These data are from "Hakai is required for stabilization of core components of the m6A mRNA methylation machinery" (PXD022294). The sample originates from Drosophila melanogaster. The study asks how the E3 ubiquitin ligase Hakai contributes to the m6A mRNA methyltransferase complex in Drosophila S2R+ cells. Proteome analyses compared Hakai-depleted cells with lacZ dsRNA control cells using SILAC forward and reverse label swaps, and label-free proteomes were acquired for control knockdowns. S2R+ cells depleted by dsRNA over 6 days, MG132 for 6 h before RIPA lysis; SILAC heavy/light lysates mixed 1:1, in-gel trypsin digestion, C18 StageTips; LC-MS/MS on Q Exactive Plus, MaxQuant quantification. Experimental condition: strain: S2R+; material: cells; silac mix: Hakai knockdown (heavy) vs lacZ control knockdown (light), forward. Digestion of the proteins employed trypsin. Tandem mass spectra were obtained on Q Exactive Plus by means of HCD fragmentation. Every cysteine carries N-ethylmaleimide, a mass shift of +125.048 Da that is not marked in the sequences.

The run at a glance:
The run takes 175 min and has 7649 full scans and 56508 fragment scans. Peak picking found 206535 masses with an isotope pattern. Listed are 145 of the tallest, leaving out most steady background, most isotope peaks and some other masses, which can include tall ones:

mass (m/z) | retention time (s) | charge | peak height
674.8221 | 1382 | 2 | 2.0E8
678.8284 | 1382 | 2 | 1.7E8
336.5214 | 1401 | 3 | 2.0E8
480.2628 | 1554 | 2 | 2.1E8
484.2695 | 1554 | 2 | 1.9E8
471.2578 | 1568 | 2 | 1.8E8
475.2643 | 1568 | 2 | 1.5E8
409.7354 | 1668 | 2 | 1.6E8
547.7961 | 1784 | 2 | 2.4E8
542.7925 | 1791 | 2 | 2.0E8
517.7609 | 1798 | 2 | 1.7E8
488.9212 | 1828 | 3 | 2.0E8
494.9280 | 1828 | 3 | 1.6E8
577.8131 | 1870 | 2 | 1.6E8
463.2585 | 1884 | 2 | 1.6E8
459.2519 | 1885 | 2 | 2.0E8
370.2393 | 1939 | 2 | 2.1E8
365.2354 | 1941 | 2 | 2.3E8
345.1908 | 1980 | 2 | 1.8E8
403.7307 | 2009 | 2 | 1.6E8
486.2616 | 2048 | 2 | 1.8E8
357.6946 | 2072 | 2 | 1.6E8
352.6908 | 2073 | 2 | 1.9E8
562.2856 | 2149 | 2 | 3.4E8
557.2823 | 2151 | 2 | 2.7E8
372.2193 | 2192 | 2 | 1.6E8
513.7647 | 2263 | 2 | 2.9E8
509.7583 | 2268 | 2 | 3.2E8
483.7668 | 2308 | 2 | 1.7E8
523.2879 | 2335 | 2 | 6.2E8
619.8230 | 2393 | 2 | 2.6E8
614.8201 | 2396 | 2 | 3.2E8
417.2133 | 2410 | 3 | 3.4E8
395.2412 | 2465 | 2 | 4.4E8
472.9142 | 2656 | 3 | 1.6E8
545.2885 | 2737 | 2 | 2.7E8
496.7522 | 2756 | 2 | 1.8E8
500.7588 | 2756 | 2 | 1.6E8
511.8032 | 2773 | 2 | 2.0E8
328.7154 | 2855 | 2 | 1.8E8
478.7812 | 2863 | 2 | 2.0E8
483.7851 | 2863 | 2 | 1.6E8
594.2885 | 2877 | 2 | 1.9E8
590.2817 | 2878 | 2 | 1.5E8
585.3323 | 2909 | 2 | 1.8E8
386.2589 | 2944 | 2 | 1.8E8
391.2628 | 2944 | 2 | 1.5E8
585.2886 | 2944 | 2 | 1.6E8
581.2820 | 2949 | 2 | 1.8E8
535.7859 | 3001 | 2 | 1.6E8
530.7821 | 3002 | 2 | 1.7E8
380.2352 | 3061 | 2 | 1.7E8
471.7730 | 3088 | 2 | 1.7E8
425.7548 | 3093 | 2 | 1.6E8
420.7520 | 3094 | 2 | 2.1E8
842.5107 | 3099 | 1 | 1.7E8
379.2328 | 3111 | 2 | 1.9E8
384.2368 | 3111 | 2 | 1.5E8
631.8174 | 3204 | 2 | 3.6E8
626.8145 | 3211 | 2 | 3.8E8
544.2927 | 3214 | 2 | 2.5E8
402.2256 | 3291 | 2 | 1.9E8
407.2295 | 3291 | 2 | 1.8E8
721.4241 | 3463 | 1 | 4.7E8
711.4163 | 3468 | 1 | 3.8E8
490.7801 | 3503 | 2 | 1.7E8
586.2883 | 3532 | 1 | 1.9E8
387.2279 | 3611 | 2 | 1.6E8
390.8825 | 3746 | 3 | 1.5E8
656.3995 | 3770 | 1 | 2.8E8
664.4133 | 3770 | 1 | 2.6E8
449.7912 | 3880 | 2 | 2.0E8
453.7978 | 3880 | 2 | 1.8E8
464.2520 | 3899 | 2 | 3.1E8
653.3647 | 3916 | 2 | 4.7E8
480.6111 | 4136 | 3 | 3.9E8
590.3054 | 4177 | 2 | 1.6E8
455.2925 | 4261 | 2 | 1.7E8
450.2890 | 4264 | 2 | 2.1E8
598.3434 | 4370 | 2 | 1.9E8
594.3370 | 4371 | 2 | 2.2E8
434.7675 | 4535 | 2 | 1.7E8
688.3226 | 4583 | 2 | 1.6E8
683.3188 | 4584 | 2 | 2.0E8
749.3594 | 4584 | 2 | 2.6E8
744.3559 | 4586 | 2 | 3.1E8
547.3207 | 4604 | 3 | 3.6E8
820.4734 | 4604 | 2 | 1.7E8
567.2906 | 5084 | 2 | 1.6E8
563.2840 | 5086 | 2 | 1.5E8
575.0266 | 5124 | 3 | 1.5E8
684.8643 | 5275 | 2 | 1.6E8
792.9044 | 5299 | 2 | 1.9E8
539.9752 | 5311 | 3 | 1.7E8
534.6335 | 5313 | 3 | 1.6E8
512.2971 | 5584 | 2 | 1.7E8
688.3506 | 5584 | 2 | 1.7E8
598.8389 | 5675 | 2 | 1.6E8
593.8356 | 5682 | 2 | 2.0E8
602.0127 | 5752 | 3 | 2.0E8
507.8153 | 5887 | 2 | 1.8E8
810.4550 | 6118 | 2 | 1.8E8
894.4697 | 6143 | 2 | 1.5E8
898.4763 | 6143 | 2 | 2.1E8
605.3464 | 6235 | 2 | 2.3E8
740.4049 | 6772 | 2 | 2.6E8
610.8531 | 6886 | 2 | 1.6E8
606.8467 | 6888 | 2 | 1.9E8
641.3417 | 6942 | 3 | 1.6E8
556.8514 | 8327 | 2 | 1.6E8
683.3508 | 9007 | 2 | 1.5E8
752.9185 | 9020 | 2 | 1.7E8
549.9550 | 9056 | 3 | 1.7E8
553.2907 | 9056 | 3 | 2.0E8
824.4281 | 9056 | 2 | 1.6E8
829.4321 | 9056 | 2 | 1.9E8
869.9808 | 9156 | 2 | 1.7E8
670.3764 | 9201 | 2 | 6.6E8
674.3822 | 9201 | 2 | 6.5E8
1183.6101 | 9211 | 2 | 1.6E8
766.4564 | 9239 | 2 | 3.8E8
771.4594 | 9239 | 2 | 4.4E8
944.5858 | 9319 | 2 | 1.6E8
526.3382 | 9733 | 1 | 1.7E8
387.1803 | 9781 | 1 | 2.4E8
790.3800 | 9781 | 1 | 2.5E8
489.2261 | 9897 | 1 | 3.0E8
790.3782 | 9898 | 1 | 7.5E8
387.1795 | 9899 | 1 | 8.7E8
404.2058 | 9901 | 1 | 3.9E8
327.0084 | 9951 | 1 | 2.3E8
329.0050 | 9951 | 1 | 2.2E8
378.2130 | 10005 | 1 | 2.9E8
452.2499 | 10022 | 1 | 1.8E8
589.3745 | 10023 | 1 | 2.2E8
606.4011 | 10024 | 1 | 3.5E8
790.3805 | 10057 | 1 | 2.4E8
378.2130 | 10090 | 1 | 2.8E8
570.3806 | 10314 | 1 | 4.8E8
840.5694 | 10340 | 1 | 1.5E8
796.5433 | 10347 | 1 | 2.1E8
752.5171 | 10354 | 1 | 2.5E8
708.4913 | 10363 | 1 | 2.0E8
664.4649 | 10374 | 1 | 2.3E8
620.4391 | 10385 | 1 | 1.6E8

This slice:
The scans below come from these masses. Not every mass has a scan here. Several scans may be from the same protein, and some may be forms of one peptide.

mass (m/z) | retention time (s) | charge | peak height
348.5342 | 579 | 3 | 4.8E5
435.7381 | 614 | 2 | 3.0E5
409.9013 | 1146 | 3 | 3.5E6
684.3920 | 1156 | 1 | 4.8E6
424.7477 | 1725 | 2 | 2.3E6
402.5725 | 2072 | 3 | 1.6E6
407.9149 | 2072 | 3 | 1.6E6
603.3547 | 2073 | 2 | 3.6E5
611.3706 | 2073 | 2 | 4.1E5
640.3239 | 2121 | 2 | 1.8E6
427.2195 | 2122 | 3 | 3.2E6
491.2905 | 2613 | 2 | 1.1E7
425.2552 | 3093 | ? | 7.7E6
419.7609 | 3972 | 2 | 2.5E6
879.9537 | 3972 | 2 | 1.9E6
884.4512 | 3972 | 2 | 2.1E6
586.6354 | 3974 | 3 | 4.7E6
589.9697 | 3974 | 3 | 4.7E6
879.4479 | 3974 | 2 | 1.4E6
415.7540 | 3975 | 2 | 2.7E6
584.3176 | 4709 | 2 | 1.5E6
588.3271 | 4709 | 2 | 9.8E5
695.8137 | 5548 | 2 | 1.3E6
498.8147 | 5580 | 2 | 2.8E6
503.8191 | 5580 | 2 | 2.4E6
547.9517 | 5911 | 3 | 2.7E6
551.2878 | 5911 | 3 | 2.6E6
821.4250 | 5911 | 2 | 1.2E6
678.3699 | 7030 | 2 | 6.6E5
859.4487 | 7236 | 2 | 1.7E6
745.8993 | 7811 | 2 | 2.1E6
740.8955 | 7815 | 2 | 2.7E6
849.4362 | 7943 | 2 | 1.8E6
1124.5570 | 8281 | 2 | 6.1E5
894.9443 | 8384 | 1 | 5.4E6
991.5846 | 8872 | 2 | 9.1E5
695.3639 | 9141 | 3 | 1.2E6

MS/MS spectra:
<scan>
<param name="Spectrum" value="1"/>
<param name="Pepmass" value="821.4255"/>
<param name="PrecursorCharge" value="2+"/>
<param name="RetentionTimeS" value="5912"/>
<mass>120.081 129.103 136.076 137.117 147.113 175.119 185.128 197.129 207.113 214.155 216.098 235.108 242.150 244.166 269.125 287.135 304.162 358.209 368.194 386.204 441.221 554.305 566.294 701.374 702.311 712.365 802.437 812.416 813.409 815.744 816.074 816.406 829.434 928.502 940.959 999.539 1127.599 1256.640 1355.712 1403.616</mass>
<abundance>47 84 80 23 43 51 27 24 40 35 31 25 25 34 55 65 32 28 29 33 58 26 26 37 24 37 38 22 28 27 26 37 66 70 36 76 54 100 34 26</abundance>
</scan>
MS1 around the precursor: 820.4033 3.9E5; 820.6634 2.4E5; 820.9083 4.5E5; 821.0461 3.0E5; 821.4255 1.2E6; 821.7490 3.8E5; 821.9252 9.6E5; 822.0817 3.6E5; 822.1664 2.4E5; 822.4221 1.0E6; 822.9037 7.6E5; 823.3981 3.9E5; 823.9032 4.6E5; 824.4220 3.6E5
Shortlist:
1. GGTAVEQAVQFIHER	confident
From: LD38858p (Dmel\CG15445, Q9VRF3)
Peak annotations: 120.08: F immonium, 175.12: y1, 216.10: b3, 269.13: b4-H2O, 287.14: b4, 304.16: y2, 358.21: a5, 368.19: b5-H2O, 386.20: b5, 441.22: y3, 554.31: y4, 701.37: y5, 812.42: p-H2O^2, 813.41: b9, 829.43: y6, 928.50: y7, 999.54: y8, 1127.60: y9, 1256.64: y10, 1355.71: y11

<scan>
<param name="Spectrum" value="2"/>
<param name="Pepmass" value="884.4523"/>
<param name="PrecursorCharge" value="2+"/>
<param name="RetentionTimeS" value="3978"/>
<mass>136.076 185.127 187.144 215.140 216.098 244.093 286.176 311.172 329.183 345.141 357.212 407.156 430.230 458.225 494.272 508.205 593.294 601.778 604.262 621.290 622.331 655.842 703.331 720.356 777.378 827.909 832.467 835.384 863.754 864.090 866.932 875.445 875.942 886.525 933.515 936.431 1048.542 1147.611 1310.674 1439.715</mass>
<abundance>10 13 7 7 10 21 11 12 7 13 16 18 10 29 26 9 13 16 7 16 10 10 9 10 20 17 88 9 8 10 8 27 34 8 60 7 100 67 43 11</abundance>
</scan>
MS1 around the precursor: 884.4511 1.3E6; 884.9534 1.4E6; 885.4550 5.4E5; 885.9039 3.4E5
Shortlist:
1. LTNEYVDTPLQHATR[Label:13C(6)15N(4)]	confident
From: Protein sprouty (sty, O44783)
Peak annotations: 136.08: Y immonium, 185.13: y1, 187.14: a2, 215.14: b2, 216.10: internal TN, 244.09: internal NE, 286.18: y2, 311.17: b3-H2O, 329.18: b3, 345.14: internal TNE, 357.21: y3, 407.16: internal NEY, 430.23: a4, 458.23: b4, 494.27: y4, 508.21: internal TNEY, 593.29: a5, 604.26: b5-NH3, 621.29: b5, 622.33: y5, 655.84: y11^2, 703.33: b6-NH3, 720.36: b6, 777.38: y13^2, 827.91: y14^2, 832.47: y7, 835.38: b7, 875.45: p-H2O^2, 875.94: p-NH3^2, 933.52: y8, 936.43: b8, 1048.54: y9, 1147.61: y10, 1310.67: y11, 1439.72: y12

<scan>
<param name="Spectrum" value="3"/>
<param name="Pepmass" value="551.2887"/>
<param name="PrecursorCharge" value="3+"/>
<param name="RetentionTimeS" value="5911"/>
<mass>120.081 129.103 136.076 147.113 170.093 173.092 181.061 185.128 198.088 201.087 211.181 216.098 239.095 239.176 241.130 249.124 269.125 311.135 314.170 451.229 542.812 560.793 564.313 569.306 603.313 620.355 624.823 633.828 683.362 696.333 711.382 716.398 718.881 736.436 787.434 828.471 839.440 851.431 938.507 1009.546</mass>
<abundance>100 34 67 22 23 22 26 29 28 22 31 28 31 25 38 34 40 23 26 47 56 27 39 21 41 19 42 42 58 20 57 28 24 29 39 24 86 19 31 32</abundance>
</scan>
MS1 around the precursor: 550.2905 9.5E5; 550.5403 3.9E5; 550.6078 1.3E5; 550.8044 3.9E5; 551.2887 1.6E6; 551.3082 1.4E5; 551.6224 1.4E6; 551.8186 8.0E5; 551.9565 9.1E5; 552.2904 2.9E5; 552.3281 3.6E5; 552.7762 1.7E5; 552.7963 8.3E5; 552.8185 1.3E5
Compared with scan 1, this peptide measures about 10.01 Da heavier. Shared peaks include that scan's b3. Shifted by that mass: that scan's y1 to 185.13, y2 to 314.17, y3 to 451.23, y4 to 564.31, y5 to 711.38.
Shortlist:
1. GGTAVEQAVQFIHER[Label:13C(6)15N(4)]	confident
From: LD38858p (Dmel\CG15445, Q9VRF3)
Peak annotations: 120.08: F immonium, 173.09: internal TA, 185.13: y1, 198.09: b3-H2O, 216.10: b3, 269.13: b4-H2O, 314.17: y2, 451.23: y3, 560.79: y9-NH3^2, 564.31: y4, 569.31: y9^2, 624.82: y10-H2O^2, 633.83: y10^2, 683.36: y11^2, 696.33: b8-H2O, 711.38: y5, 718.88: y12^2, 839.44: y6, 938.51: y7, 1009.55: y8

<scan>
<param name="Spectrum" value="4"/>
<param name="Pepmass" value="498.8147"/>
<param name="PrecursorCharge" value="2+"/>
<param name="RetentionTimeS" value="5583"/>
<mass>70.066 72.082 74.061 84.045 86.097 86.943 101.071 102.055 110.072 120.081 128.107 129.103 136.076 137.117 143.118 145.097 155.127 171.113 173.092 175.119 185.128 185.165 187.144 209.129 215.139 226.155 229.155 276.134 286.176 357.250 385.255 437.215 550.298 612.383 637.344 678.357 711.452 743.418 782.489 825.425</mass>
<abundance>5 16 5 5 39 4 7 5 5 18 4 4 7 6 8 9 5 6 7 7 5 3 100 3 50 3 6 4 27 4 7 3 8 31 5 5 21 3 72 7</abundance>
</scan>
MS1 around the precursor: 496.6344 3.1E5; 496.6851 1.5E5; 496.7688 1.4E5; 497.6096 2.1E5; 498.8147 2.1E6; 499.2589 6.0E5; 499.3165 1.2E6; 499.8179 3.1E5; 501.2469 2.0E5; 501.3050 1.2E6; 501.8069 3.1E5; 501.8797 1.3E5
Shortlist:
1. TLAVLNPLR	confident
From: Protein YIPF (Yip1d1, Q9VK46)
Peak annotations: 70.07: P immonium, 72.08: V immonium, 74.06: a1, 86.10: L/I immonium, 143.12: internal AV-CO, 171.11: internal AV, 175.12: y1, 185.13: internal LA, 187.14: a2, 215.14: b2, 286.18: b3, 385.26: y3, 711.45: y6, 782.49: y7
Probable second peptide in the scan: TAFQLFDR, 2+, precursor 499.26. Ions: 173.09: b2, 437.22: y3, 550.30: y4, 678.36: y5, 825.43: y6

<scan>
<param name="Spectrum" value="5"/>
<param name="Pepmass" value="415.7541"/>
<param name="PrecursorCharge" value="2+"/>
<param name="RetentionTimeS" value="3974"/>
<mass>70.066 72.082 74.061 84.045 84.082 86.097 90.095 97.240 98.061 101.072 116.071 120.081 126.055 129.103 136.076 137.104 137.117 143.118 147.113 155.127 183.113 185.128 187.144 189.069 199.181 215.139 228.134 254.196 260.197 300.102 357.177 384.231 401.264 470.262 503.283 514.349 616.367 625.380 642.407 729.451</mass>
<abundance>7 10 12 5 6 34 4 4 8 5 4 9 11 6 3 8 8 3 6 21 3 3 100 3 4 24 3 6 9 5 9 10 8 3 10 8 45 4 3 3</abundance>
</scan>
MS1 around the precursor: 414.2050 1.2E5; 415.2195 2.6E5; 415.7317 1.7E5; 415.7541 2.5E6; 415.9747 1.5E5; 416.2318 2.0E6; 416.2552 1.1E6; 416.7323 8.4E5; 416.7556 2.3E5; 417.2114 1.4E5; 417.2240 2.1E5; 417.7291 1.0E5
Shortlist:
1. TLLNELK	confident
From: LD38858p (Dmel\CG15445, Q9VRF3)
Peak annotations: 74.06: a1, 84.05: E-H2O immonium, 84.08: K-NH3 immonium, 86.10: L/I immonium, 129.10: y1-H2O, 147.11: y1, 187.14: a2, 215.14: b2, 228.13: internal LN, 260.20: y2, 357.18: internal LNE, 470.26: internal LLNE, 503.28: y4, 616.37: y5, 729.45: y6

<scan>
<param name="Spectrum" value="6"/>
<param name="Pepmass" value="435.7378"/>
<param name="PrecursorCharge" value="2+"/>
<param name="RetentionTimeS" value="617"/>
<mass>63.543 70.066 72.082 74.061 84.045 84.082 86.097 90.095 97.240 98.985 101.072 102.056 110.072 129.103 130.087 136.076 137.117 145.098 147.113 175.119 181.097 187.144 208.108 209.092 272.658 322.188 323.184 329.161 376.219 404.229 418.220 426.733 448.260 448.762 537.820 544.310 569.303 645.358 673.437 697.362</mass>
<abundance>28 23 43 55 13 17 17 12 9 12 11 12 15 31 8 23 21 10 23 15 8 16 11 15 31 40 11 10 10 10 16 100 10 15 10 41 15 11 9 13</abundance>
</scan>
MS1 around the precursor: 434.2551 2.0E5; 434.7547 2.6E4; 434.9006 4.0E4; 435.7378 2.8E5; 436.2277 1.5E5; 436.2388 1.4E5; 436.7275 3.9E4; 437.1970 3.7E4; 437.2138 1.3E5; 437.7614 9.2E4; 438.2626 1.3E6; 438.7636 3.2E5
Shortlist:
1. QPTPATQK	likely
From: Protein sprouty (sty, O44783), if the peptide is right
Peak annotations: 70.07: P immonium, 74.06: T immonium, 84.05: Q-NH3 immonium, 84.08: K-NH3 immonium, 101.07: a1, 129.10: y1-H2O, 130.09: y1-NH3, 147.11: y1, 208.11: b2-H2O, 209.09: b2-NH3, 272.66: y5^2, 323.18: y6^2, 376.22: y3, 426.73: p-H2O^2, 544.31: y5, 645.36: y6

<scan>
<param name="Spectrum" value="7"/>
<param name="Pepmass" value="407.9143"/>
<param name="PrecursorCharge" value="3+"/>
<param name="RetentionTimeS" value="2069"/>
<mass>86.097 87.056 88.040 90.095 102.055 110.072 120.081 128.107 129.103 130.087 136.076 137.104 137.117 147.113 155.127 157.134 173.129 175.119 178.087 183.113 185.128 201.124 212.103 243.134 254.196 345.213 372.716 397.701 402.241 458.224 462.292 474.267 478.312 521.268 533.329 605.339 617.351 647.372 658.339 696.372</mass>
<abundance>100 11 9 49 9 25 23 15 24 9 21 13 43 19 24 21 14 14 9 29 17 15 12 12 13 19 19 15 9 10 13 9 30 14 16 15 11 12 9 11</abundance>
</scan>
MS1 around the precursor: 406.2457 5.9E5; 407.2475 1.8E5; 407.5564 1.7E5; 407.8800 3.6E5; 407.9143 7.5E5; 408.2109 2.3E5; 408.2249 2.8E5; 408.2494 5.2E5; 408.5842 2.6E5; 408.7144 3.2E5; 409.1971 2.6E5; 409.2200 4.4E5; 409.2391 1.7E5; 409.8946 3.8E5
Shortlist:
1. K[Label:13C(6)15N(2)]LEVPNAAHVK[Label:13C(6)15N(2)]	confident
From: LD38858p (Dmel\CG15445, Q9VRF3)
Peak annotations: 86.10: L/I immonium, 87.06: N immonium, 102.06: E immonium, 110.07: H immonium, 137.12: y1-H2O, 155.13: y1, 254.20: y2, 372.72: y7^2, 402.24: p-NH3^3, 462.29: y4, 478.31: b4, 533.33: y5, 647.37: y6

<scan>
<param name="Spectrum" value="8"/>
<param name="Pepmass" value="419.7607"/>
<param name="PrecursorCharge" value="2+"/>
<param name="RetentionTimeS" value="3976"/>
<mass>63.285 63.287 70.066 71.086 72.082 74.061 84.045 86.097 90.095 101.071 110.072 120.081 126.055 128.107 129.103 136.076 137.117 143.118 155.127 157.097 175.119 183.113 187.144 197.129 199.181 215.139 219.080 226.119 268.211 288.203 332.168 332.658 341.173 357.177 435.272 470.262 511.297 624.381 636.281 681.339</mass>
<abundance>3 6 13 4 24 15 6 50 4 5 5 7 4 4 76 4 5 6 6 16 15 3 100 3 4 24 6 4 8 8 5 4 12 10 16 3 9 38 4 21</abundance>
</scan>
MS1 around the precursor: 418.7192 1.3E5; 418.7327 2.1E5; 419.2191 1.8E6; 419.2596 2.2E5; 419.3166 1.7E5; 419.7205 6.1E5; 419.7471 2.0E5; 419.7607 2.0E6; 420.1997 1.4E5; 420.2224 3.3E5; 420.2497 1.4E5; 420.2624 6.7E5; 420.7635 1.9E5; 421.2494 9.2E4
Against scan 5, this peptide measures about 8.01 Da heavier. Recurring here: that scan's b2. Moved by the same mass: scan 5's y1 to 155.13, y2 to 268.21, y4 to 511.30, y5 to 624.38.
Shortlist:
1. TLLNELK[Label:13C(6)15N(2)]	probable
From: LD38858p (Dmel\CG15445, Q9VRF3)
Peak annotations: 74.06: a1, 84.05: E-H2O immonium, 86.10: L/I immonium, 137.12: y1-H2O, 155.13: y1, 187.14: a2, 197.13: b2-H2O, 215.14: b2, 268.21: y2, 357.18: internal LNE, 470.26: internal LLNE, 511.30: y4, 624.38: y5

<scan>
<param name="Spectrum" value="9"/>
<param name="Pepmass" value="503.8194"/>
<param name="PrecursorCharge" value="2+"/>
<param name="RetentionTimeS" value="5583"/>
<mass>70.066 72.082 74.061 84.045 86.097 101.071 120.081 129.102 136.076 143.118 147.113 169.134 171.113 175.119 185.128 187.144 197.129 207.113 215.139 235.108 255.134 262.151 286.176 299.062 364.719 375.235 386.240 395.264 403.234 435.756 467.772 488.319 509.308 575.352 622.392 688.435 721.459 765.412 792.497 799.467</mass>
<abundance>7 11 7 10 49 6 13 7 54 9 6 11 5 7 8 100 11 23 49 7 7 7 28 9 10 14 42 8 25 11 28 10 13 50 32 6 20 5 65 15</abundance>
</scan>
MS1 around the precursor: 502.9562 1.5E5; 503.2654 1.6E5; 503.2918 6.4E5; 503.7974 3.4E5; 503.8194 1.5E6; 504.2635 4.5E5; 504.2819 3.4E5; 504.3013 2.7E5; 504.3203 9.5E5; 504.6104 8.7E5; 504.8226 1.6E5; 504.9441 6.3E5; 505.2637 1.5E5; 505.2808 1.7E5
Compared with scan 4, the neutral mass is about 10.01 Da heavier. Recurring here: that scan's b2 and b3. Moved by the same mass: scan 4's y1 to 185.13, y3 to 395.26, y6 to 721.46, y7 to 792.50.
Shortlist:
1. TLAVLNPLR[Label:13C(6)15N(4)]	confident
From: Protein YIPF (Yip1d1, Q9VK46)
Peak annotations: 70.07: P immonium, 72.08: V immonium, 74.06: a1, 86.10: L/I immonium, 143.12: internal AV-CO, 171.11: internal AV, 185.13: y1, 187.14: a2, 197.13: b2-H2O, 215.14: b2, 286.18: b3, 395.26: y3, 509.31: y4, 622.39: y5, 721.46: y6, 792.50: y7

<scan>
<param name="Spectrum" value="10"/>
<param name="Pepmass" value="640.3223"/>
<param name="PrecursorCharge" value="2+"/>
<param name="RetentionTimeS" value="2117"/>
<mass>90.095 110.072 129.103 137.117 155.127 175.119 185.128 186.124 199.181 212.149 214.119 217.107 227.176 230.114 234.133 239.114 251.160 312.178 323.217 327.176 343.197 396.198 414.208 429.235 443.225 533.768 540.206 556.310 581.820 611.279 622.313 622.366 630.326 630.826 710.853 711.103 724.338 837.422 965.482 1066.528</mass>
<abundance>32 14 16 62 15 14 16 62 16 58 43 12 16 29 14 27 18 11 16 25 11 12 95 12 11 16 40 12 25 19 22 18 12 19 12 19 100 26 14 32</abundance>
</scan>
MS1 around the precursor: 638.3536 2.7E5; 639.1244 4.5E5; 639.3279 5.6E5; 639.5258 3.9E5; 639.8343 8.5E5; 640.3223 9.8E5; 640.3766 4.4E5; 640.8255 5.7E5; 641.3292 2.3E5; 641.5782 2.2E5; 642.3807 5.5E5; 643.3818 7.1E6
Shortlist:
1. NVTQLPDAEHR	confident
From: LD38858p (Dmel\CG15445, Q9VRF3)
Peak annotations: 110.07: H immonium, 175.12: y1, 186.12: a2, 214.12: b2, 312.18: y2, 343.20: internal TQL, 443.23: b4, 533.77: y9^2, 556.31: b5, 724.34: y6, 837.42: y7, 965.48: y8, 1066.53: y9

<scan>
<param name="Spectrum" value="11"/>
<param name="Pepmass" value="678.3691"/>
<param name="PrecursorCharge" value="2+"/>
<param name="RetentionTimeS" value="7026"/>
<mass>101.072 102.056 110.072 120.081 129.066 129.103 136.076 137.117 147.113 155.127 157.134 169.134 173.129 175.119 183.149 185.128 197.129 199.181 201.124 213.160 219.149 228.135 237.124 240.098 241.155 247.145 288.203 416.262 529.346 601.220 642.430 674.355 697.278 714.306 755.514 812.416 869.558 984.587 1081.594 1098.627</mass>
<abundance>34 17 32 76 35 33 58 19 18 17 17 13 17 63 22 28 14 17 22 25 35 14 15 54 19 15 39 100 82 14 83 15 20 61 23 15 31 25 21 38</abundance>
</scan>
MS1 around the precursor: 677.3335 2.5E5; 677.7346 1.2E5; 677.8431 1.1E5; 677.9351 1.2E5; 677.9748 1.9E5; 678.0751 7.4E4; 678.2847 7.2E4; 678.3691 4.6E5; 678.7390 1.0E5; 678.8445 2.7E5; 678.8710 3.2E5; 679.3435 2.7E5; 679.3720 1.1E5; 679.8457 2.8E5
Shortlist:
1. [Acetyl]-SQNDNLLIQIR	confident
From: LD38858p (Dmel\CG15445, Q9VRF3)
Peak annotations: 101.07: Q immonium, 102.06: a1, 175.12: y1, 228.14: internal NL, 240.10: b2-H2O, 288.20: y2, 416.26: y3, 529.35: y4, 601.22: b5, 642.43: y5, 697.28: b6-NH3, 714.31: b6, 755.51: y6, 869.56: y7, 984.59: y8, 1081.59: y9-NH3, 1098.63: y9

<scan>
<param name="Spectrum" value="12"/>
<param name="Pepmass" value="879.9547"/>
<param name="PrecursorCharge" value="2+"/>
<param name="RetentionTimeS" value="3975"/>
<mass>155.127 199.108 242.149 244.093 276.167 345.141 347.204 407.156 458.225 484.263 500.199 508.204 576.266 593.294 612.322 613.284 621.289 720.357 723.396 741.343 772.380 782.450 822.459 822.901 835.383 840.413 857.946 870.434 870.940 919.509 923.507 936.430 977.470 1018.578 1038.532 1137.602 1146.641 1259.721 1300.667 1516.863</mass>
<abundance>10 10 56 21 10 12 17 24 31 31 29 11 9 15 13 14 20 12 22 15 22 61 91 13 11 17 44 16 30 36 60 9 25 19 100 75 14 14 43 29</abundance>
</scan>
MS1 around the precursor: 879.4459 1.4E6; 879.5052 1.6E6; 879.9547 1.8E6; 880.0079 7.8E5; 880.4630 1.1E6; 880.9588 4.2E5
Shortlist:
1. LTNEYVDTPLQHATR isolated at M+1	probable
From: Protein sprouty (sty, O44783)
Peak annotations: 199.11: internal TP, 242.15: internal LQ, 244.09: internal NE, 276.17: y2, 345.14: internal TNE, 347.20: y3, 407.16: internal NEY, 458.23: b4, 484.26: y4, 508.20: internal TNEY, 593.29: a5, 612.32: y5, 621.29: b5, 720.36: b6, 772.38: y13^2, 822.46: y7, 822.90: y14^2, 835.38: b7, 870.43: p-H2O^2, 870.94: p-NH3^2, 923.51: y8, 936.43: b8, 1038.53: y9, 1137.60: y10, 1300.67: y11

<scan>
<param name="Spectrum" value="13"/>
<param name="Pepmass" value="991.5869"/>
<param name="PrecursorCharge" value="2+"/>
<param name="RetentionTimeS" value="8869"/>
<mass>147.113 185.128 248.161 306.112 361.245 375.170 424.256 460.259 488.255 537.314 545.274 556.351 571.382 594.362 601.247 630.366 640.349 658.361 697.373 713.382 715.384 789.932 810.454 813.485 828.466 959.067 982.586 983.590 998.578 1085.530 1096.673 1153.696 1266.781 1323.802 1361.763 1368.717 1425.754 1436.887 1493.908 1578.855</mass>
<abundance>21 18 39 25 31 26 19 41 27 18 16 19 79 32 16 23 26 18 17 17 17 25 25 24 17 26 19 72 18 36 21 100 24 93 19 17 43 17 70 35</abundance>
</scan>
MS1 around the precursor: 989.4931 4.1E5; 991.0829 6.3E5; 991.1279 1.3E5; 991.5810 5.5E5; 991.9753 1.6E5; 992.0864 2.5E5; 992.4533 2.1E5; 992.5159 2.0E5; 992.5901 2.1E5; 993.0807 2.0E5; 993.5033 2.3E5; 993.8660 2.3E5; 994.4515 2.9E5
Shortlist:
1. LGM[Oxidation]GLGLGLGLGLNQPIITK isolated at M+1	confident
From: Protein sprouty (sty, O44783)
Peak annotations: 147.11: y1, 248.16: y2, 361.25: y3, 375.17: b4, 424.26: b5-CH4SO, 460.26: a5, 488.26: b5, 545.27: b6, 571.38: y5, 594.36: b7-CH4SO, 630.37: a7, 640.35: b7-H2O, 658.36: b7, 697.37: b8-H2O, 715.38: b8, 810.45: b9-H2O, 813.49: y7, 828.47: b9, 983.59: y9, 998.58: b11, 1096.67: y10, 1153.70: y11, 1266.78: y12, 1323.80: y13, 1436.89: y14, 1493.91: y15

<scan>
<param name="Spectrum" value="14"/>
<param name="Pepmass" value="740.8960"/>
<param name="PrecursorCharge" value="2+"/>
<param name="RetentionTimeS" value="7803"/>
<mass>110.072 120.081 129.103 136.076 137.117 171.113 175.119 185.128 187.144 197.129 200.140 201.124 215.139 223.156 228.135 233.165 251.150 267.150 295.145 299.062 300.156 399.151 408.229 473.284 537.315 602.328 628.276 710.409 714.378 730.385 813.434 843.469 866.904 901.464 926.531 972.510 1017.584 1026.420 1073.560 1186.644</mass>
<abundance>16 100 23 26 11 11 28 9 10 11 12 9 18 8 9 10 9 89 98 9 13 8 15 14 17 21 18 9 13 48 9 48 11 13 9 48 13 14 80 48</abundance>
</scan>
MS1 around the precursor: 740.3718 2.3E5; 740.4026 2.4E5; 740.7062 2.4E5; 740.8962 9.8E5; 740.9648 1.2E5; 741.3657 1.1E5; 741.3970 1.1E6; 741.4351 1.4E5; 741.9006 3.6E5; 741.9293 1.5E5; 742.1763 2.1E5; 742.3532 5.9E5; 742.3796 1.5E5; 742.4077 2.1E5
Shortlist:
1. FFLTELQENALR	confident
From: LD38858p (Dmel\CG15445, Q9VRF3)
Peak annotations: 120.08: F immonium, 175.12: y1, 185.13: internal AL, 187.14: internal LT-CO, 197.13: internal LT-H2O, 215.14: internal LT, 267.15: a2, 295.15: b2, 408.23: b3, 473.28: y4, 602.33: y5, 730.39: y6, 843.47: y7, 972.51: y8, 1073.56: y9, 1186.64: y10

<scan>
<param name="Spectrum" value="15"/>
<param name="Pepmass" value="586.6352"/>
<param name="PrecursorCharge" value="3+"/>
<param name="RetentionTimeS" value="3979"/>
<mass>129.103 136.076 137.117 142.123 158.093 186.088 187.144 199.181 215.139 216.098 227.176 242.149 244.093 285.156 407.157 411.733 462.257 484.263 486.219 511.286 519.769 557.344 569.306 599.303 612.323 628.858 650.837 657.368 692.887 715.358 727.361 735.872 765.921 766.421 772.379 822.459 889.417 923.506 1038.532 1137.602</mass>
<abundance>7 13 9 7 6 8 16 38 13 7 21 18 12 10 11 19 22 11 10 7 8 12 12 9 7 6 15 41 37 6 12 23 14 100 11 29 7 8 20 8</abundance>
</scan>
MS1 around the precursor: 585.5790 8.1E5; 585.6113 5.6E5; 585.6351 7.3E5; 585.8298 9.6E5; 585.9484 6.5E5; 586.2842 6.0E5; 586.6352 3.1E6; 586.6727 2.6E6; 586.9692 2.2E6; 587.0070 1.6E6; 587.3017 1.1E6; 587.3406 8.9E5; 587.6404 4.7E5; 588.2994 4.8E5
Against scan 2, this peptide measures about 10.01 Da lighter. Recurring here: that scan's b2. Moved by the same mass: scan 2's y4 to 484.26, y5 to 612.32, y7 to 822.46, y8 to 923.51, y9 to 1038.53.
Shortlist:
1. LTNEYVDTPLQHATR	confident
From: Protein sprouty (sty, O44783)
Peak annotations: 136.08: Y immonium, 158.09: y1-NH3, 187.14: a2, 215.14: b2, 407.16: internal NEY, 411.73: y7^2, 462.26: y8^2, 484.26: y4, 519.77: y9^2, 569.31: y10^2, 612.32: y5, 650.84: y11^2, 715.36: y12^2, 772.38: y13^2, 822.46: y7, 923.51: y8, 1038.53: y9, 1137.60: y10

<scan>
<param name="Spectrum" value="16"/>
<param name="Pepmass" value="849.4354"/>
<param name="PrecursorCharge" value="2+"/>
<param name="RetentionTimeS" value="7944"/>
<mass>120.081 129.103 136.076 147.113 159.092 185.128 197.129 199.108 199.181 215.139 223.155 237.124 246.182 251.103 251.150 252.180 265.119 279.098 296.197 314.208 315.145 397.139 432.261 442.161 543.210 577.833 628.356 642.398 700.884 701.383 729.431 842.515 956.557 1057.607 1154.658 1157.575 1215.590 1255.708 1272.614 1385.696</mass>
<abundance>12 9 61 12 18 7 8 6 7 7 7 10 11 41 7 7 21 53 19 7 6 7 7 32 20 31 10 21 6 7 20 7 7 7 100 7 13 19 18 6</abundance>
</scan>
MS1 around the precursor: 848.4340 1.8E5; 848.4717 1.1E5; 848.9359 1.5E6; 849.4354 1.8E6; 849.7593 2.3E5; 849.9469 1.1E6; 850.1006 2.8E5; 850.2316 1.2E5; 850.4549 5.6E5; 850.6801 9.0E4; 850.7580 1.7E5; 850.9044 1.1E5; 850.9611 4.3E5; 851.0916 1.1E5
Shortlist:
1. DYYTPTNLSPLWVK isolated at M+1	probable
Peak annotations: 129.10: y1-H2O, 136.08: Y immonium, 147.11: y1, 159.09: W immonium, 199.11: internal TP, 237.12: internal YT-CO, 246.18: y2, 251.10: a2, 265.12: internal YT, 279.10: b2, 432.26: y3, 442.16: b3, 543.21: b4, 577.83: y10^2, 628.36: y11^2, 642.40: y5, 700.88: y12-H2O^2, 701.38: y12-H2O^2 isotope, 729.43: y6, 842.52: y7, 956.56: y8, 1057.61: y9, 1154.66: y10, 1255.71: y11

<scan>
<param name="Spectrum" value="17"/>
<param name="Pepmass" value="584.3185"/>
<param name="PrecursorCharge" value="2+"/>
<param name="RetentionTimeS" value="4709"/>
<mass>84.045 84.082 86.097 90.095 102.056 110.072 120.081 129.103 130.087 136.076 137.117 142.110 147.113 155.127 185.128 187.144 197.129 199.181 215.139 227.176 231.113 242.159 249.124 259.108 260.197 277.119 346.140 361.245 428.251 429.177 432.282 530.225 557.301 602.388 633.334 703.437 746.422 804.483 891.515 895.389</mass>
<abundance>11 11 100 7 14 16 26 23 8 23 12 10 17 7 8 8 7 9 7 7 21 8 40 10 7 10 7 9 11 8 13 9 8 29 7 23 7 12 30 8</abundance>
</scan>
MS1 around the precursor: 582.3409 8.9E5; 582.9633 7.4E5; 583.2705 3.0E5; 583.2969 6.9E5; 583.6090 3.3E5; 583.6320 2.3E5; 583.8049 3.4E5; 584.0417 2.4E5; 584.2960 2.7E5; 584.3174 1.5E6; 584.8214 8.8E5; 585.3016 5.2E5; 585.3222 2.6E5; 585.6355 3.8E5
Shortlist:
1. EFSTTGIATLK	confident
From: LD38858p (Dmel\CG15445, Q9VRF3)
Peak annotations: 84.05: E-H2O immonium, 84.08: K-NH3 immonium, 86.10: L/I immonium, 102.06: a1, 120.08: F immonium, 129.10: y1-H2O, 130.09: y1-NH3, 147.11: y1, 185.13: internal IA, 187.14: internal TL-CO, 197.13: internal TL-H2O, 215.14: internal TL, 249.12: a2, 259.11: b2-H2O, 260.20: y2, 277.12: b2, 346.14: b3-H2O, 361.25: y3, 432.28: y4, 602.39: y6, 703.44: y7, 804.48: y8, 891.52: y9

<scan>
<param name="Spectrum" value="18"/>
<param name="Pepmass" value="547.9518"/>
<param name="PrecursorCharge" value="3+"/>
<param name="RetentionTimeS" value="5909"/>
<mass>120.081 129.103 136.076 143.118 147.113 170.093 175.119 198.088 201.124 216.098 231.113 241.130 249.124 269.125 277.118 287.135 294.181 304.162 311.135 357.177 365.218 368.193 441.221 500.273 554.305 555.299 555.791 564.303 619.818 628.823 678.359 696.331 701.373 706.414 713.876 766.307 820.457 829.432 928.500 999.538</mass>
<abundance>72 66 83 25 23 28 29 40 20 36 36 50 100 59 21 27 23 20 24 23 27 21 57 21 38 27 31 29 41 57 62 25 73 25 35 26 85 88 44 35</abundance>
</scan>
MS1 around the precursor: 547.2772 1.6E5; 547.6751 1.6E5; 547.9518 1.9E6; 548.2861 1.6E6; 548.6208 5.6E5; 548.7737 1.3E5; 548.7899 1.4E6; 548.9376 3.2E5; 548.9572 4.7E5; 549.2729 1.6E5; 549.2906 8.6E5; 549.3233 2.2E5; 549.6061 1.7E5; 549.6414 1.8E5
The same neutral mass as scan 1, in a different charge state and at about the same time. Shared peaks include scan 1's y1, y2, y3, y4, y5, y6, y7 and y8.
Shortlist:
1. GGTAVEQAVQFIHER	confident
From: LD38858p (Dmel\CG15445, Q9VRF3)
Peak annotations: 120.08: F immonium, 175.12: y1, 198.09: b3-H2O, 216.10: b3, 269.13: b4-H2O, 287.14: b4, 304.16: y2, 357.18: internal VEQ, 368.19: b5-H2O, 441.22: y3, 500.27: y8^2, 554.31: y4, 555.30: y9-H2O^2, 555.79: y9-NH3^2, 564.30: y9^2, 619.82: y10-H2O^2, 628.82: y10^2, 678.36: y11^2, 696.33: b8-H2O, 701.37: y5, 713.88: y12^2, 829.43: y6, 928.50: y7, 999.54: y8

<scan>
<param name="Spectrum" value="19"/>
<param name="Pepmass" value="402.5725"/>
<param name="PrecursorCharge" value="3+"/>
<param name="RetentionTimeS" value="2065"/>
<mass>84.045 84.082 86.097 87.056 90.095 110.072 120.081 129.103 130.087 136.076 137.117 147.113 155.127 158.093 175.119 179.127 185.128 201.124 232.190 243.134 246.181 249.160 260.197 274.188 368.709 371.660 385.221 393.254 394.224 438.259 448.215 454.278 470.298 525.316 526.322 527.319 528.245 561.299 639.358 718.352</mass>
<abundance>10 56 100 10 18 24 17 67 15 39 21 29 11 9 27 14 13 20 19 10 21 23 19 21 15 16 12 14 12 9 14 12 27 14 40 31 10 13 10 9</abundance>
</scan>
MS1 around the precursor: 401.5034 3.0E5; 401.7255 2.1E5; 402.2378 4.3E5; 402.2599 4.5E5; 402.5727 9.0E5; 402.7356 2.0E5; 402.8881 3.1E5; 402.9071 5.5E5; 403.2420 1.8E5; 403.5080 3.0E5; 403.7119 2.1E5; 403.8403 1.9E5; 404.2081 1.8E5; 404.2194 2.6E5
Shortlist:
1. KLEVPNAAHVK	confident
From: LD38858p (Dmel\CG15445, Q9VRF3)
Peak annotations: 84.05: E-H2O immonium, 84.08: K-NH3 immonium, 86.10: L/I immonium, 87.06: N immonium, 110.07: H immonium, 129.10: y1-H2O, 130.09: y1-NH3, 147.11: y1, 246.18: y2, 368.71: y7^2, 454.28: y4, 470.30: b4, 525.32: y5, 639.36: y6

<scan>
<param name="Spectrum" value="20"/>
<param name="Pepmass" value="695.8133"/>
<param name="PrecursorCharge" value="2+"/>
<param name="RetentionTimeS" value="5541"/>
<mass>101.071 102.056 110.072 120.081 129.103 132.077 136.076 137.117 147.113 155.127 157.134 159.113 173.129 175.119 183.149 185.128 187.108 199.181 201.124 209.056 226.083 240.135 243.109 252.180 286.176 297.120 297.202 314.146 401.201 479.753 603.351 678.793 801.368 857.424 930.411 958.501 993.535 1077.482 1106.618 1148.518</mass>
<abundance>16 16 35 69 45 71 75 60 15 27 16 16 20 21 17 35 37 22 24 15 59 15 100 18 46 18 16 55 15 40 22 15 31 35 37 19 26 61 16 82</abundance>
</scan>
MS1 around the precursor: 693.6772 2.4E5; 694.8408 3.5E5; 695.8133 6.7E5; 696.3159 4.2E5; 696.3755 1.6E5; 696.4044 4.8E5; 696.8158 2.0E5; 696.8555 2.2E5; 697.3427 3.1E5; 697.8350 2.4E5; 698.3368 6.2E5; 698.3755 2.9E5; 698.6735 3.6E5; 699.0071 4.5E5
Shortlist:
1. NQAFECFEAAK[Label:13C(6)15N(2)]	confident
From: LD38858p (Dmel\CG15445, Q9VRF3)
Peak annotations: 101.07: Q immonium, 102.06: E immonium, 120.08: F immonium, 137.12: y1-H2O, 155.13: y1, 226.08: b2-NH3, 243.11: b2, 297.12: b3-NH3, 297.20: y3, 314.15: b3, 801.37: y6, 930.41: y7, 1077.48: y8, 1148.52: y9

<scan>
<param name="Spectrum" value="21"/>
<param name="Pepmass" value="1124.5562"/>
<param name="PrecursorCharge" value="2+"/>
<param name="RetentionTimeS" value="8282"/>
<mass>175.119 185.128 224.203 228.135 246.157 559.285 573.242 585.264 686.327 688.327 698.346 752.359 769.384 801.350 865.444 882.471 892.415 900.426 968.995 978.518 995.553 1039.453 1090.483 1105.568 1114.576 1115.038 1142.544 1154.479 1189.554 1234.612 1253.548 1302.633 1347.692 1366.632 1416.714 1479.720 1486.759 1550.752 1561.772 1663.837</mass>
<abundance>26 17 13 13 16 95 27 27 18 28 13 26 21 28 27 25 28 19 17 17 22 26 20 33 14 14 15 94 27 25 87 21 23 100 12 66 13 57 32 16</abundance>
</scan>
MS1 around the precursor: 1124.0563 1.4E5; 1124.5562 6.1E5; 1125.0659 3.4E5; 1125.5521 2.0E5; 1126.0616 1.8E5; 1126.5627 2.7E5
Shortlist:
1. INNDQLALLVDM[Oxidation]GFEPSEAR	confident
From: LD38858p (Dmel\CG15445, Q9VRF3)
Peak annotations: 175.12: y1, 185.13: internal LA, 228.14: b2, 246.16: y2, 559.29: y5, 585.26: b5, 688.33: y6, 698.35: b6, 752.36: b7-NH3, 769.38: b7, 865.44: b8-NH3, 882.47: b8, 892.42: y8, 978.52: b9-NH3, 995.55: b9, 1039.45: y9, 1090.48: y10-CH4SO, 1154.48: y10, 1189.55: y11-CH4SO, 1253.55: y11, 1302.63: y12-CH4SO, 1366.63: y12, 1479.72: y13, 1486.76: y14-CH4SO, 1550.75: y14, 1663.84: y15

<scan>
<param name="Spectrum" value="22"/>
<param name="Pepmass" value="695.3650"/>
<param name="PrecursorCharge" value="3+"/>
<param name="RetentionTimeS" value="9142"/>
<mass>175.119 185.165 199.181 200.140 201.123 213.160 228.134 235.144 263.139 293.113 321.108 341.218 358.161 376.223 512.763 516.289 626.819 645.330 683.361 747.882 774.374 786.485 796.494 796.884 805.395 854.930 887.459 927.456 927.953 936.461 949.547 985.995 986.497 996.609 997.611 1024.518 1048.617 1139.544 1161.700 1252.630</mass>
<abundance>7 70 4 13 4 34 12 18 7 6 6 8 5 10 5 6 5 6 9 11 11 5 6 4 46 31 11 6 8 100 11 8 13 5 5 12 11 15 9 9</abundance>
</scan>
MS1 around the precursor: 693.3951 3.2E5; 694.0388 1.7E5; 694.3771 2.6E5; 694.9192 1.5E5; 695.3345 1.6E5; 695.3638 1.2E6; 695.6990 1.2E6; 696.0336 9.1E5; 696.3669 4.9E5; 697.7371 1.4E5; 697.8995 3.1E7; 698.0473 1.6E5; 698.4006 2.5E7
Shortlist:
1. LVYVDELLDHLEENLNR	confident
From: Zinc finger protein 277 (CG9890, Q9W1V7)
Peak annotations: 175.12: y1, 185.17: a2, 200.14: internal NL-CO, 213.16: b2, 228.13: internal NL, 235.14: internal VY-CO, 263.14: internal VY, 358.16: internal DEL, 376.22: b3, 512.76: y8^2, 516.29: y4, 626.82: y10^2, 645.33: y5, 683.36: y11^2, 747.88: y12^2, 774.37: y6, 796.88: y13-NH3^2, 805.40: y13^2, 854.93: y14^2, 887.46: y7, 927.46: y15-H2O^2, 927.95: y15-NH3^2, 936.46: y15^2, 986.00: y16^2, 986.50: y16^2 isotope, 1024.52: y8, 1139.54: y9, 1252.63: y10

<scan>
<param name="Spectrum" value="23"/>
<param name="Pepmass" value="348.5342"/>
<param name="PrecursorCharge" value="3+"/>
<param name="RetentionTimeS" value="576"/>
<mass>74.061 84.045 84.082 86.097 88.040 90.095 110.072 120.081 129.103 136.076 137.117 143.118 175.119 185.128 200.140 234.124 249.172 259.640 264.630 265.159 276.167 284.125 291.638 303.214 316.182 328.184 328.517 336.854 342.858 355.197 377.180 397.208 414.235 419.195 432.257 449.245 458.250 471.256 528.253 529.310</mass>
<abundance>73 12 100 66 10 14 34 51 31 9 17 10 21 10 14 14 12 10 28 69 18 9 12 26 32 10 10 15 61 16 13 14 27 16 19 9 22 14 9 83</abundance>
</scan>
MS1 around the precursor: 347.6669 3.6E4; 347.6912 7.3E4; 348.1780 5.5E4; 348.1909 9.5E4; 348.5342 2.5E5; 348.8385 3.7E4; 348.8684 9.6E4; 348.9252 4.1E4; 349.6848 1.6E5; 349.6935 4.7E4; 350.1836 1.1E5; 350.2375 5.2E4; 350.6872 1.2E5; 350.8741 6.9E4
Shortlist:
1. KGDLTPEKR	confident
From: Protein sprouty (sty, O44783)
Peak annotations: 74.06: T immonium, 84.05: E-H2O immonium, 84.08: K-NH3 immonium, 86.10: L/I immonium, 88.04: D immonium, 175.12: y1, 265.16: y4^2, 284.13: b3-NH3, 303.21: y2, 342.86: p-NH3^3, 355.20: internal PEK, 397.21: b4-NH3, 414.24: b4, 432.26: y3, 449.25: y8-H2O^2, 458.25: y8^2, 529.31: y4

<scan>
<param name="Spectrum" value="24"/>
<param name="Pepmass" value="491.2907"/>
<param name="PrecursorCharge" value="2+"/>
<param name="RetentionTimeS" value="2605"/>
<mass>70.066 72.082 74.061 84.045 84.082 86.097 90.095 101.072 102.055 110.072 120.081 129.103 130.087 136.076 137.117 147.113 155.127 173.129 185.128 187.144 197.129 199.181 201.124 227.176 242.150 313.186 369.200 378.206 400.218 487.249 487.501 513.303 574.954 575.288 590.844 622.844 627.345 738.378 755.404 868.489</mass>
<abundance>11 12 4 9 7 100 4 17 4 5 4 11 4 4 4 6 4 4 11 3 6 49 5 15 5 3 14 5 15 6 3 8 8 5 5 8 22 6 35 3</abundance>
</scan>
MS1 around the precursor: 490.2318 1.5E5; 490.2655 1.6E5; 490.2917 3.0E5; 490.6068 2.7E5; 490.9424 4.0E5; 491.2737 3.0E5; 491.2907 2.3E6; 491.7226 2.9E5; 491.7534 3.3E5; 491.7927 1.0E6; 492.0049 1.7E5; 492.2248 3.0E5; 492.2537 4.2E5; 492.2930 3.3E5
Shortlist:
1. IGALNAPPTK	likely
From: Piezo-type mechanosensitive ion channel component (Piezo, M9MSG8), if the peptide is right
Peak annotations: 70.07: P immonium, 74.06: T immonium, 84.08: K-NH3 immonium, 86.10: L/I immonium, 129.10: y1-H2O, 130.09: y1-NH3, 147.11: y1, 242.15: b3, 513.30: y5, 627.35: y6, 868.49: y9

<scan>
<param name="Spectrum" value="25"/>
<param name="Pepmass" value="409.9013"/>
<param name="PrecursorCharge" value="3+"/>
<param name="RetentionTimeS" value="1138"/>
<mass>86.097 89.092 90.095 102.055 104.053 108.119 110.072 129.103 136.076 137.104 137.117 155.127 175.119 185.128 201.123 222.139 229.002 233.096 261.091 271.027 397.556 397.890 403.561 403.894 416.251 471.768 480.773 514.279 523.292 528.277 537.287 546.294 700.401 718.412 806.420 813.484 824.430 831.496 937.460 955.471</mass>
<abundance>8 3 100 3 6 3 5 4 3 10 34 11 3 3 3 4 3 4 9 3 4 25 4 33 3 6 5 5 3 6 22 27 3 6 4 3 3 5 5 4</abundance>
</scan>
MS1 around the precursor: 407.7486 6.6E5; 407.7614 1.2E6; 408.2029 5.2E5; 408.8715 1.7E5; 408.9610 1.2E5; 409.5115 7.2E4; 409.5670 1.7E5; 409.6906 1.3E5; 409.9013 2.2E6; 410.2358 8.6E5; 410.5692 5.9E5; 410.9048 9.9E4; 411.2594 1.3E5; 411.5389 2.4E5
Shortlist: unknown

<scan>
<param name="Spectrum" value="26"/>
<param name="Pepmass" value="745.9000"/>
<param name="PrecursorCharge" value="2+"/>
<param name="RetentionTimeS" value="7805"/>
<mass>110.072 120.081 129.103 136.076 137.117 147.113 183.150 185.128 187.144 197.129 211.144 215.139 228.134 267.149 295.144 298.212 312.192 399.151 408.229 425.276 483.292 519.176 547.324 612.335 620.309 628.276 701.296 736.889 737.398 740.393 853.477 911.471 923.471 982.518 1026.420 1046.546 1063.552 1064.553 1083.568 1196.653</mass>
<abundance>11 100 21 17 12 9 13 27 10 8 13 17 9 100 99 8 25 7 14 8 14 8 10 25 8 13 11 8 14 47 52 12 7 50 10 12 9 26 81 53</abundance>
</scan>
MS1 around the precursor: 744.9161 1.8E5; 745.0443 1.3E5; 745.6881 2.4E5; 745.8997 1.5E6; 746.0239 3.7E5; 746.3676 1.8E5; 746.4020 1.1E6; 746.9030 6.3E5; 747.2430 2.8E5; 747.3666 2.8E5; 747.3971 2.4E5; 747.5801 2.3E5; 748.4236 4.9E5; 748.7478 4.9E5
Compared with scan 14, the neutral mass is about 10.01 Da heavier. The peaks in common include that scan's b2 and b3. Shifted by that mass: that scan's y1 to 185.13, y4 to 483.29, y5 to 612.34, y6 to 740.39, y7 to 853.48.
Shortlist:
1. FFLTELQENALR[Label:13C(6)15N(4)]	confident
From: LD38858p (Dmel\CG15445, Q9VRF3)
Peak annotations: 120.08: F immonium, 185.13: y1, 187.14: internal LT-CO, 197.13: internal LT-H2O, 215.14: internal LT, 267.15: a2, 295.14: b2, 298.21: y2, 408.23: b3, 483.29: y4, 612.34: y5, 620.31: b5-H2O, 736.89: p-H2O^2, 740.39: y6, 853.48: y7, 982.52: y8, 1083.57: y9, 1196.65: y10

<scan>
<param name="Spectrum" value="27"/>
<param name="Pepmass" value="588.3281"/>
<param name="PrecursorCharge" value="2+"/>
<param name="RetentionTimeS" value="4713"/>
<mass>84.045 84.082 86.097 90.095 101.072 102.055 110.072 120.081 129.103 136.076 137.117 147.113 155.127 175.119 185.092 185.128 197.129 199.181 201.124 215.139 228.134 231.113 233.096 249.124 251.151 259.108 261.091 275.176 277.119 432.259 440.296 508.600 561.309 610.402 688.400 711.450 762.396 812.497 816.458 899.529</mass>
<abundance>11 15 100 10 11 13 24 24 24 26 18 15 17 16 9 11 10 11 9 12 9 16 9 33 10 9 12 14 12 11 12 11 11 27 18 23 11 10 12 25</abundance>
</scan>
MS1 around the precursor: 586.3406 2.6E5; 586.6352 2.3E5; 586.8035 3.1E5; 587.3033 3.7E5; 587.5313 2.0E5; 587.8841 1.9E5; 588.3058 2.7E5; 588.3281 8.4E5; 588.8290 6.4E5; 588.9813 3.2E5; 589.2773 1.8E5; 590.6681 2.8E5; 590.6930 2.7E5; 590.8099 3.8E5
Relative to scan 17, this peptide measures about 8.02 Da heavier. Shared peaks include scan 17's b2. Shifted by that mass: that scan's y1 to 155.13, y4 to 440.30, y6 to 610.40, y7 to 711.45, y8 to 812.50.
Shortlist:
1. EFSTTGIATLK[Label:13C(6)15N(2)]	confident
From: LD38858p (Dmel\CG15445, Q9VRF3)
Peak annotations: 84.05: E-H2O immonium, 86.10: L/I immonium, 102.06: a1, 120.08: F immonium, 137.12: y1-H2O, 155.13: y1, 185.13: internal IA, 197.13: internal TL-H2O, 215.14: internal TL, 249.12: a2, 259.11: b2-H2O, 277.12: b2, 440.30: y4, 610.40: y6, 711.45: y7, 812.50: y8, 899.53: y9

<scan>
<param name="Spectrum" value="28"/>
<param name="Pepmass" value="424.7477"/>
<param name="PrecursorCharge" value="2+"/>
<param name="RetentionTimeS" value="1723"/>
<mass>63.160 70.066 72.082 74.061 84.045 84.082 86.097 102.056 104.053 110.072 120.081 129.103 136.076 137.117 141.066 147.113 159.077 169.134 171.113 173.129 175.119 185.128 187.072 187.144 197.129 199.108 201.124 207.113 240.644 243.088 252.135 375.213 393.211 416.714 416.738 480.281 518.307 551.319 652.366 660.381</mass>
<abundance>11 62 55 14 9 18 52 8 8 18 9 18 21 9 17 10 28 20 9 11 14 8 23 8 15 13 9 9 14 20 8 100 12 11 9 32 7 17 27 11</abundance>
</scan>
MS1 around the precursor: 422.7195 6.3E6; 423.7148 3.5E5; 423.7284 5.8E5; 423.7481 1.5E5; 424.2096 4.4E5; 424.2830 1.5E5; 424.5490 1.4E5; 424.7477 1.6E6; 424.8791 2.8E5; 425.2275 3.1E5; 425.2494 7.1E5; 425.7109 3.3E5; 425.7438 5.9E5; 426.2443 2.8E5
Shortlist:
1. VPTAPTPR[Label:13C(6)15N(4)]	confident
From: Zinc finger protein 277 (CG9890, Q9W1V7)
Peak annotations: 70.07: P immonium, 72.08: V immonium, 74.06: T immonium, 169.13: a2, 171.11: internal PT-CO, 185.13: y1, 197.13: b2, 199.11: internal PT, 240.64: y4^2, 375.21: y7^2, 480.28: y4, 551.32: y5, 652.37: y6

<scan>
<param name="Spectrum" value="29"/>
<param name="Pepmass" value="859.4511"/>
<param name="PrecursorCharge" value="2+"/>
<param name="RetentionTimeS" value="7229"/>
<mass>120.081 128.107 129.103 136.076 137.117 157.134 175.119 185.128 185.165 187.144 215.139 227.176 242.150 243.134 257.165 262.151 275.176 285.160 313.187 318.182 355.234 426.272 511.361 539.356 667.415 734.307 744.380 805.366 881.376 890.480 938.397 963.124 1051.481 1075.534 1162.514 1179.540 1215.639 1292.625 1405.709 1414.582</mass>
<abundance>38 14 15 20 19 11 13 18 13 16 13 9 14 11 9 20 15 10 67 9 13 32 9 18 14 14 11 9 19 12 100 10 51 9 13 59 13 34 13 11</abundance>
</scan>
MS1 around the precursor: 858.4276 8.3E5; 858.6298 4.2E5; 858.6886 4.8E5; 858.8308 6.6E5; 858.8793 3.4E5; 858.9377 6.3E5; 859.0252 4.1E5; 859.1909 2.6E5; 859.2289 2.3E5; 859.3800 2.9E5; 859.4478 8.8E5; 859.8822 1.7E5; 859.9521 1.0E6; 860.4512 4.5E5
Shortlist:
1. LAQLLQLGFNENDSR	confident
From: LD38858p (Dmel\CG15445, Q9VRF3)
Peak annotations: 120.08: F immonium, 157.13: a2, 175.12: y1, 185.13: b2, 227.18: internal LL, 242.15: internal QL, 262.15: y2, 313.19: b3, 318.18: internal LGF, 355.23: internal QLL, 426.27: b4, 511.36: a5, 539.36: b5, 667.42: b6, 734.31: y6, 881.38: y7, 938.40: y8, 1051.48: y9, 1162.51: y10-NH3, 1179.54: y10, 1292.63: y11, 1405.71: y12

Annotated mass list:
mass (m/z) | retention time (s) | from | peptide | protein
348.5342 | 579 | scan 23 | KGDLTPEKR | sty
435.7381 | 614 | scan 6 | QPTPATQK (uncertain) | sty, if the peptide is right
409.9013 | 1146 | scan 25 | unlabelled | -
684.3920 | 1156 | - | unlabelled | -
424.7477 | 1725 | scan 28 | VPTAPTPR[Label:13C(6)15N(4)] | CG9890
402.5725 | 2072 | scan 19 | KLEVPNAAHVK | LD38858p (Q9VRF3)
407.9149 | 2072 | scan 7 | K[Label:13C(6)15N(2)]LEVPNAAHVK[Label:13C(6)15N(2)] | LD38858p (Q9VRF3)
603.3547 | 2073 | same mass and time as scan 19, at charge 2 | KLEVPNAAHVK | LD38858p (Q9VRF3)
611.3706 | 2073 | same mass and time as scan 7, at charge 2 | K[Label:13C(6)15N(2)]LEVPNAAHVK[Label:13C(6)15N(2)] | LD38858p (Q9VRF3)
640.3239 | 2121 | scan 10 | NVTQLPDAEHR | LD38858p (Q9VRF3)
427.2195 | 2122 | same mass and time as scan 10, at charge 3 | NVTQLPDAEHR | LD38858p (Q9VRF3)
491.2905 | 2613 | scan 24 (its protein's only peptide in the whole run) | IGALNAPPTK (uncertain) | Piezo, if the peptide is right (rests on one peptide)
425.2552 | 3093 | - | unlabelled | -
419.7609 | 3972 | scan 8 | TLLNELK[Label:13C(6)15N(2)] | LD38858p (Q9VRF3)
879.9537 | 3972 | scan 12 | LTNEYVDTPLQHATR isolated at M+1 | sty
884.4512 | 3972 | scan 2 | LTNEYVDTPLQHATR[Label:13C(6)15N(4)] | sty
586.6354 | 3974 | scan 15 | LTNEYVDTPLQHATR | sty
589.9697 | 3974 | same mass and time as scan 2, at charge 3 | LTNEYVDTPLQHATR[Label:13C(6)15N(4)] | sty
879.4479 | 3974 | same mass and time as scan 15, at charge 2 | LTNEYVDTPLQHATR | sty
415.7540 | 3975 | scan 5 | TLLNELK | LD38858p (Q9VRF3)
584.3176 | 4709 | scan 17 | EFSTTGIATLK | LD38858p (Q9VRF3)
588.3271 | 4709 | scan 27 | EFSTTGIATLK[Label:13C(6)15N(2)] | LD38858p (Q9VRF3)
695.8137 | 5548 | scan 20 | NQAFECFEAAK[Label:13C(6)15N(2)] | LD38858p (Q9VRF3)
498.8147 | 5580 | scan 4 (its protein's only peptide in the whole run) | TLAVLNPLR | Yip1d1 (rests on one peptide)
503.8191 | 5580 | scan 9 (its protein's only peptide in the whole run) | TLAVLNPLR[Label:13C(6)15N(4)] | Yip1d1 (rests on one peptide)
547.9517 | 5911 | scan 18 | GGTAVEQAVQFIHER | LD38858p (Q9VRF3)
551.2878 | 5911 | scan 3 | GGTAVEQAVQFIHER[Label:13C(6)15N(4)] | LD38858p (Q9VRF3)
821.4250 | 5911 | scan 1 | GGTAVEQAVQFIHER | LD38858p (Q9VRF3)
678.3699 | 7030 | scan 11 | [Acetyl]-SQNDNLLIQIR | LD38858p (Q9VRF3)
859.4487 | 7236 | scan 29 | LAQLLQLGFNENDSR | LD38858p (Q9VRF3)
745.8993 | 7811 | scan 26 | FFLTELQENALR[Label:13C(6)15N(4)] | LD38858p (Q9VRF3)
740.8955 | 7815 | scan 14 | FFLTELQENALR | LD38858p (Q9VRF3)
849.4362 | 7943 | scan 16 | DYYTPTNLSPLWVK isolated at M+1 | -
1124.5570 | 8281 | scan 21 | INNDQLALLVDM[Oxidation]GFEPSEAR | LD38858p (Q9VRF3)
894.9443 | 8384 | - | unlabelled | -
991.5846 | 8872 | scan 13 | LGM[Oxidation]GLGLGLGLGLNQPIITK isolated at M+1 | sty
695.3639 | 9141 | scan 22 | LVYVDELLDHLEENLNR | CG9890

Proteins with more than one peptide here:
- Scans 1, 3, 5, 7, 8, 10, 11, 14, 17, 18, 19, 20, 21, 26, 27 and 29: 10 peptides of LD38858p (Dmel\CG15445, Q9VRF3). These scans cover residues 2-12, 59-70, 77-87, 120-130, 274-284, 335-372, 380-394 and 486-500 of its 618 residues.
- Scans 2, 12, 13, 15 and 23: 3 peptides of Protein sprouty (sty, O44783). These scans cover residues 197-211, 315-334 and 573-581 of its 589 residues. Scan 6 may belong here too.
- Scans 22 and 28: 2 peptides of Zinc finger protein 277 (CG9890, Q9W1V7). These scans cover residues 183-199 and 245-252 of its 452 residues.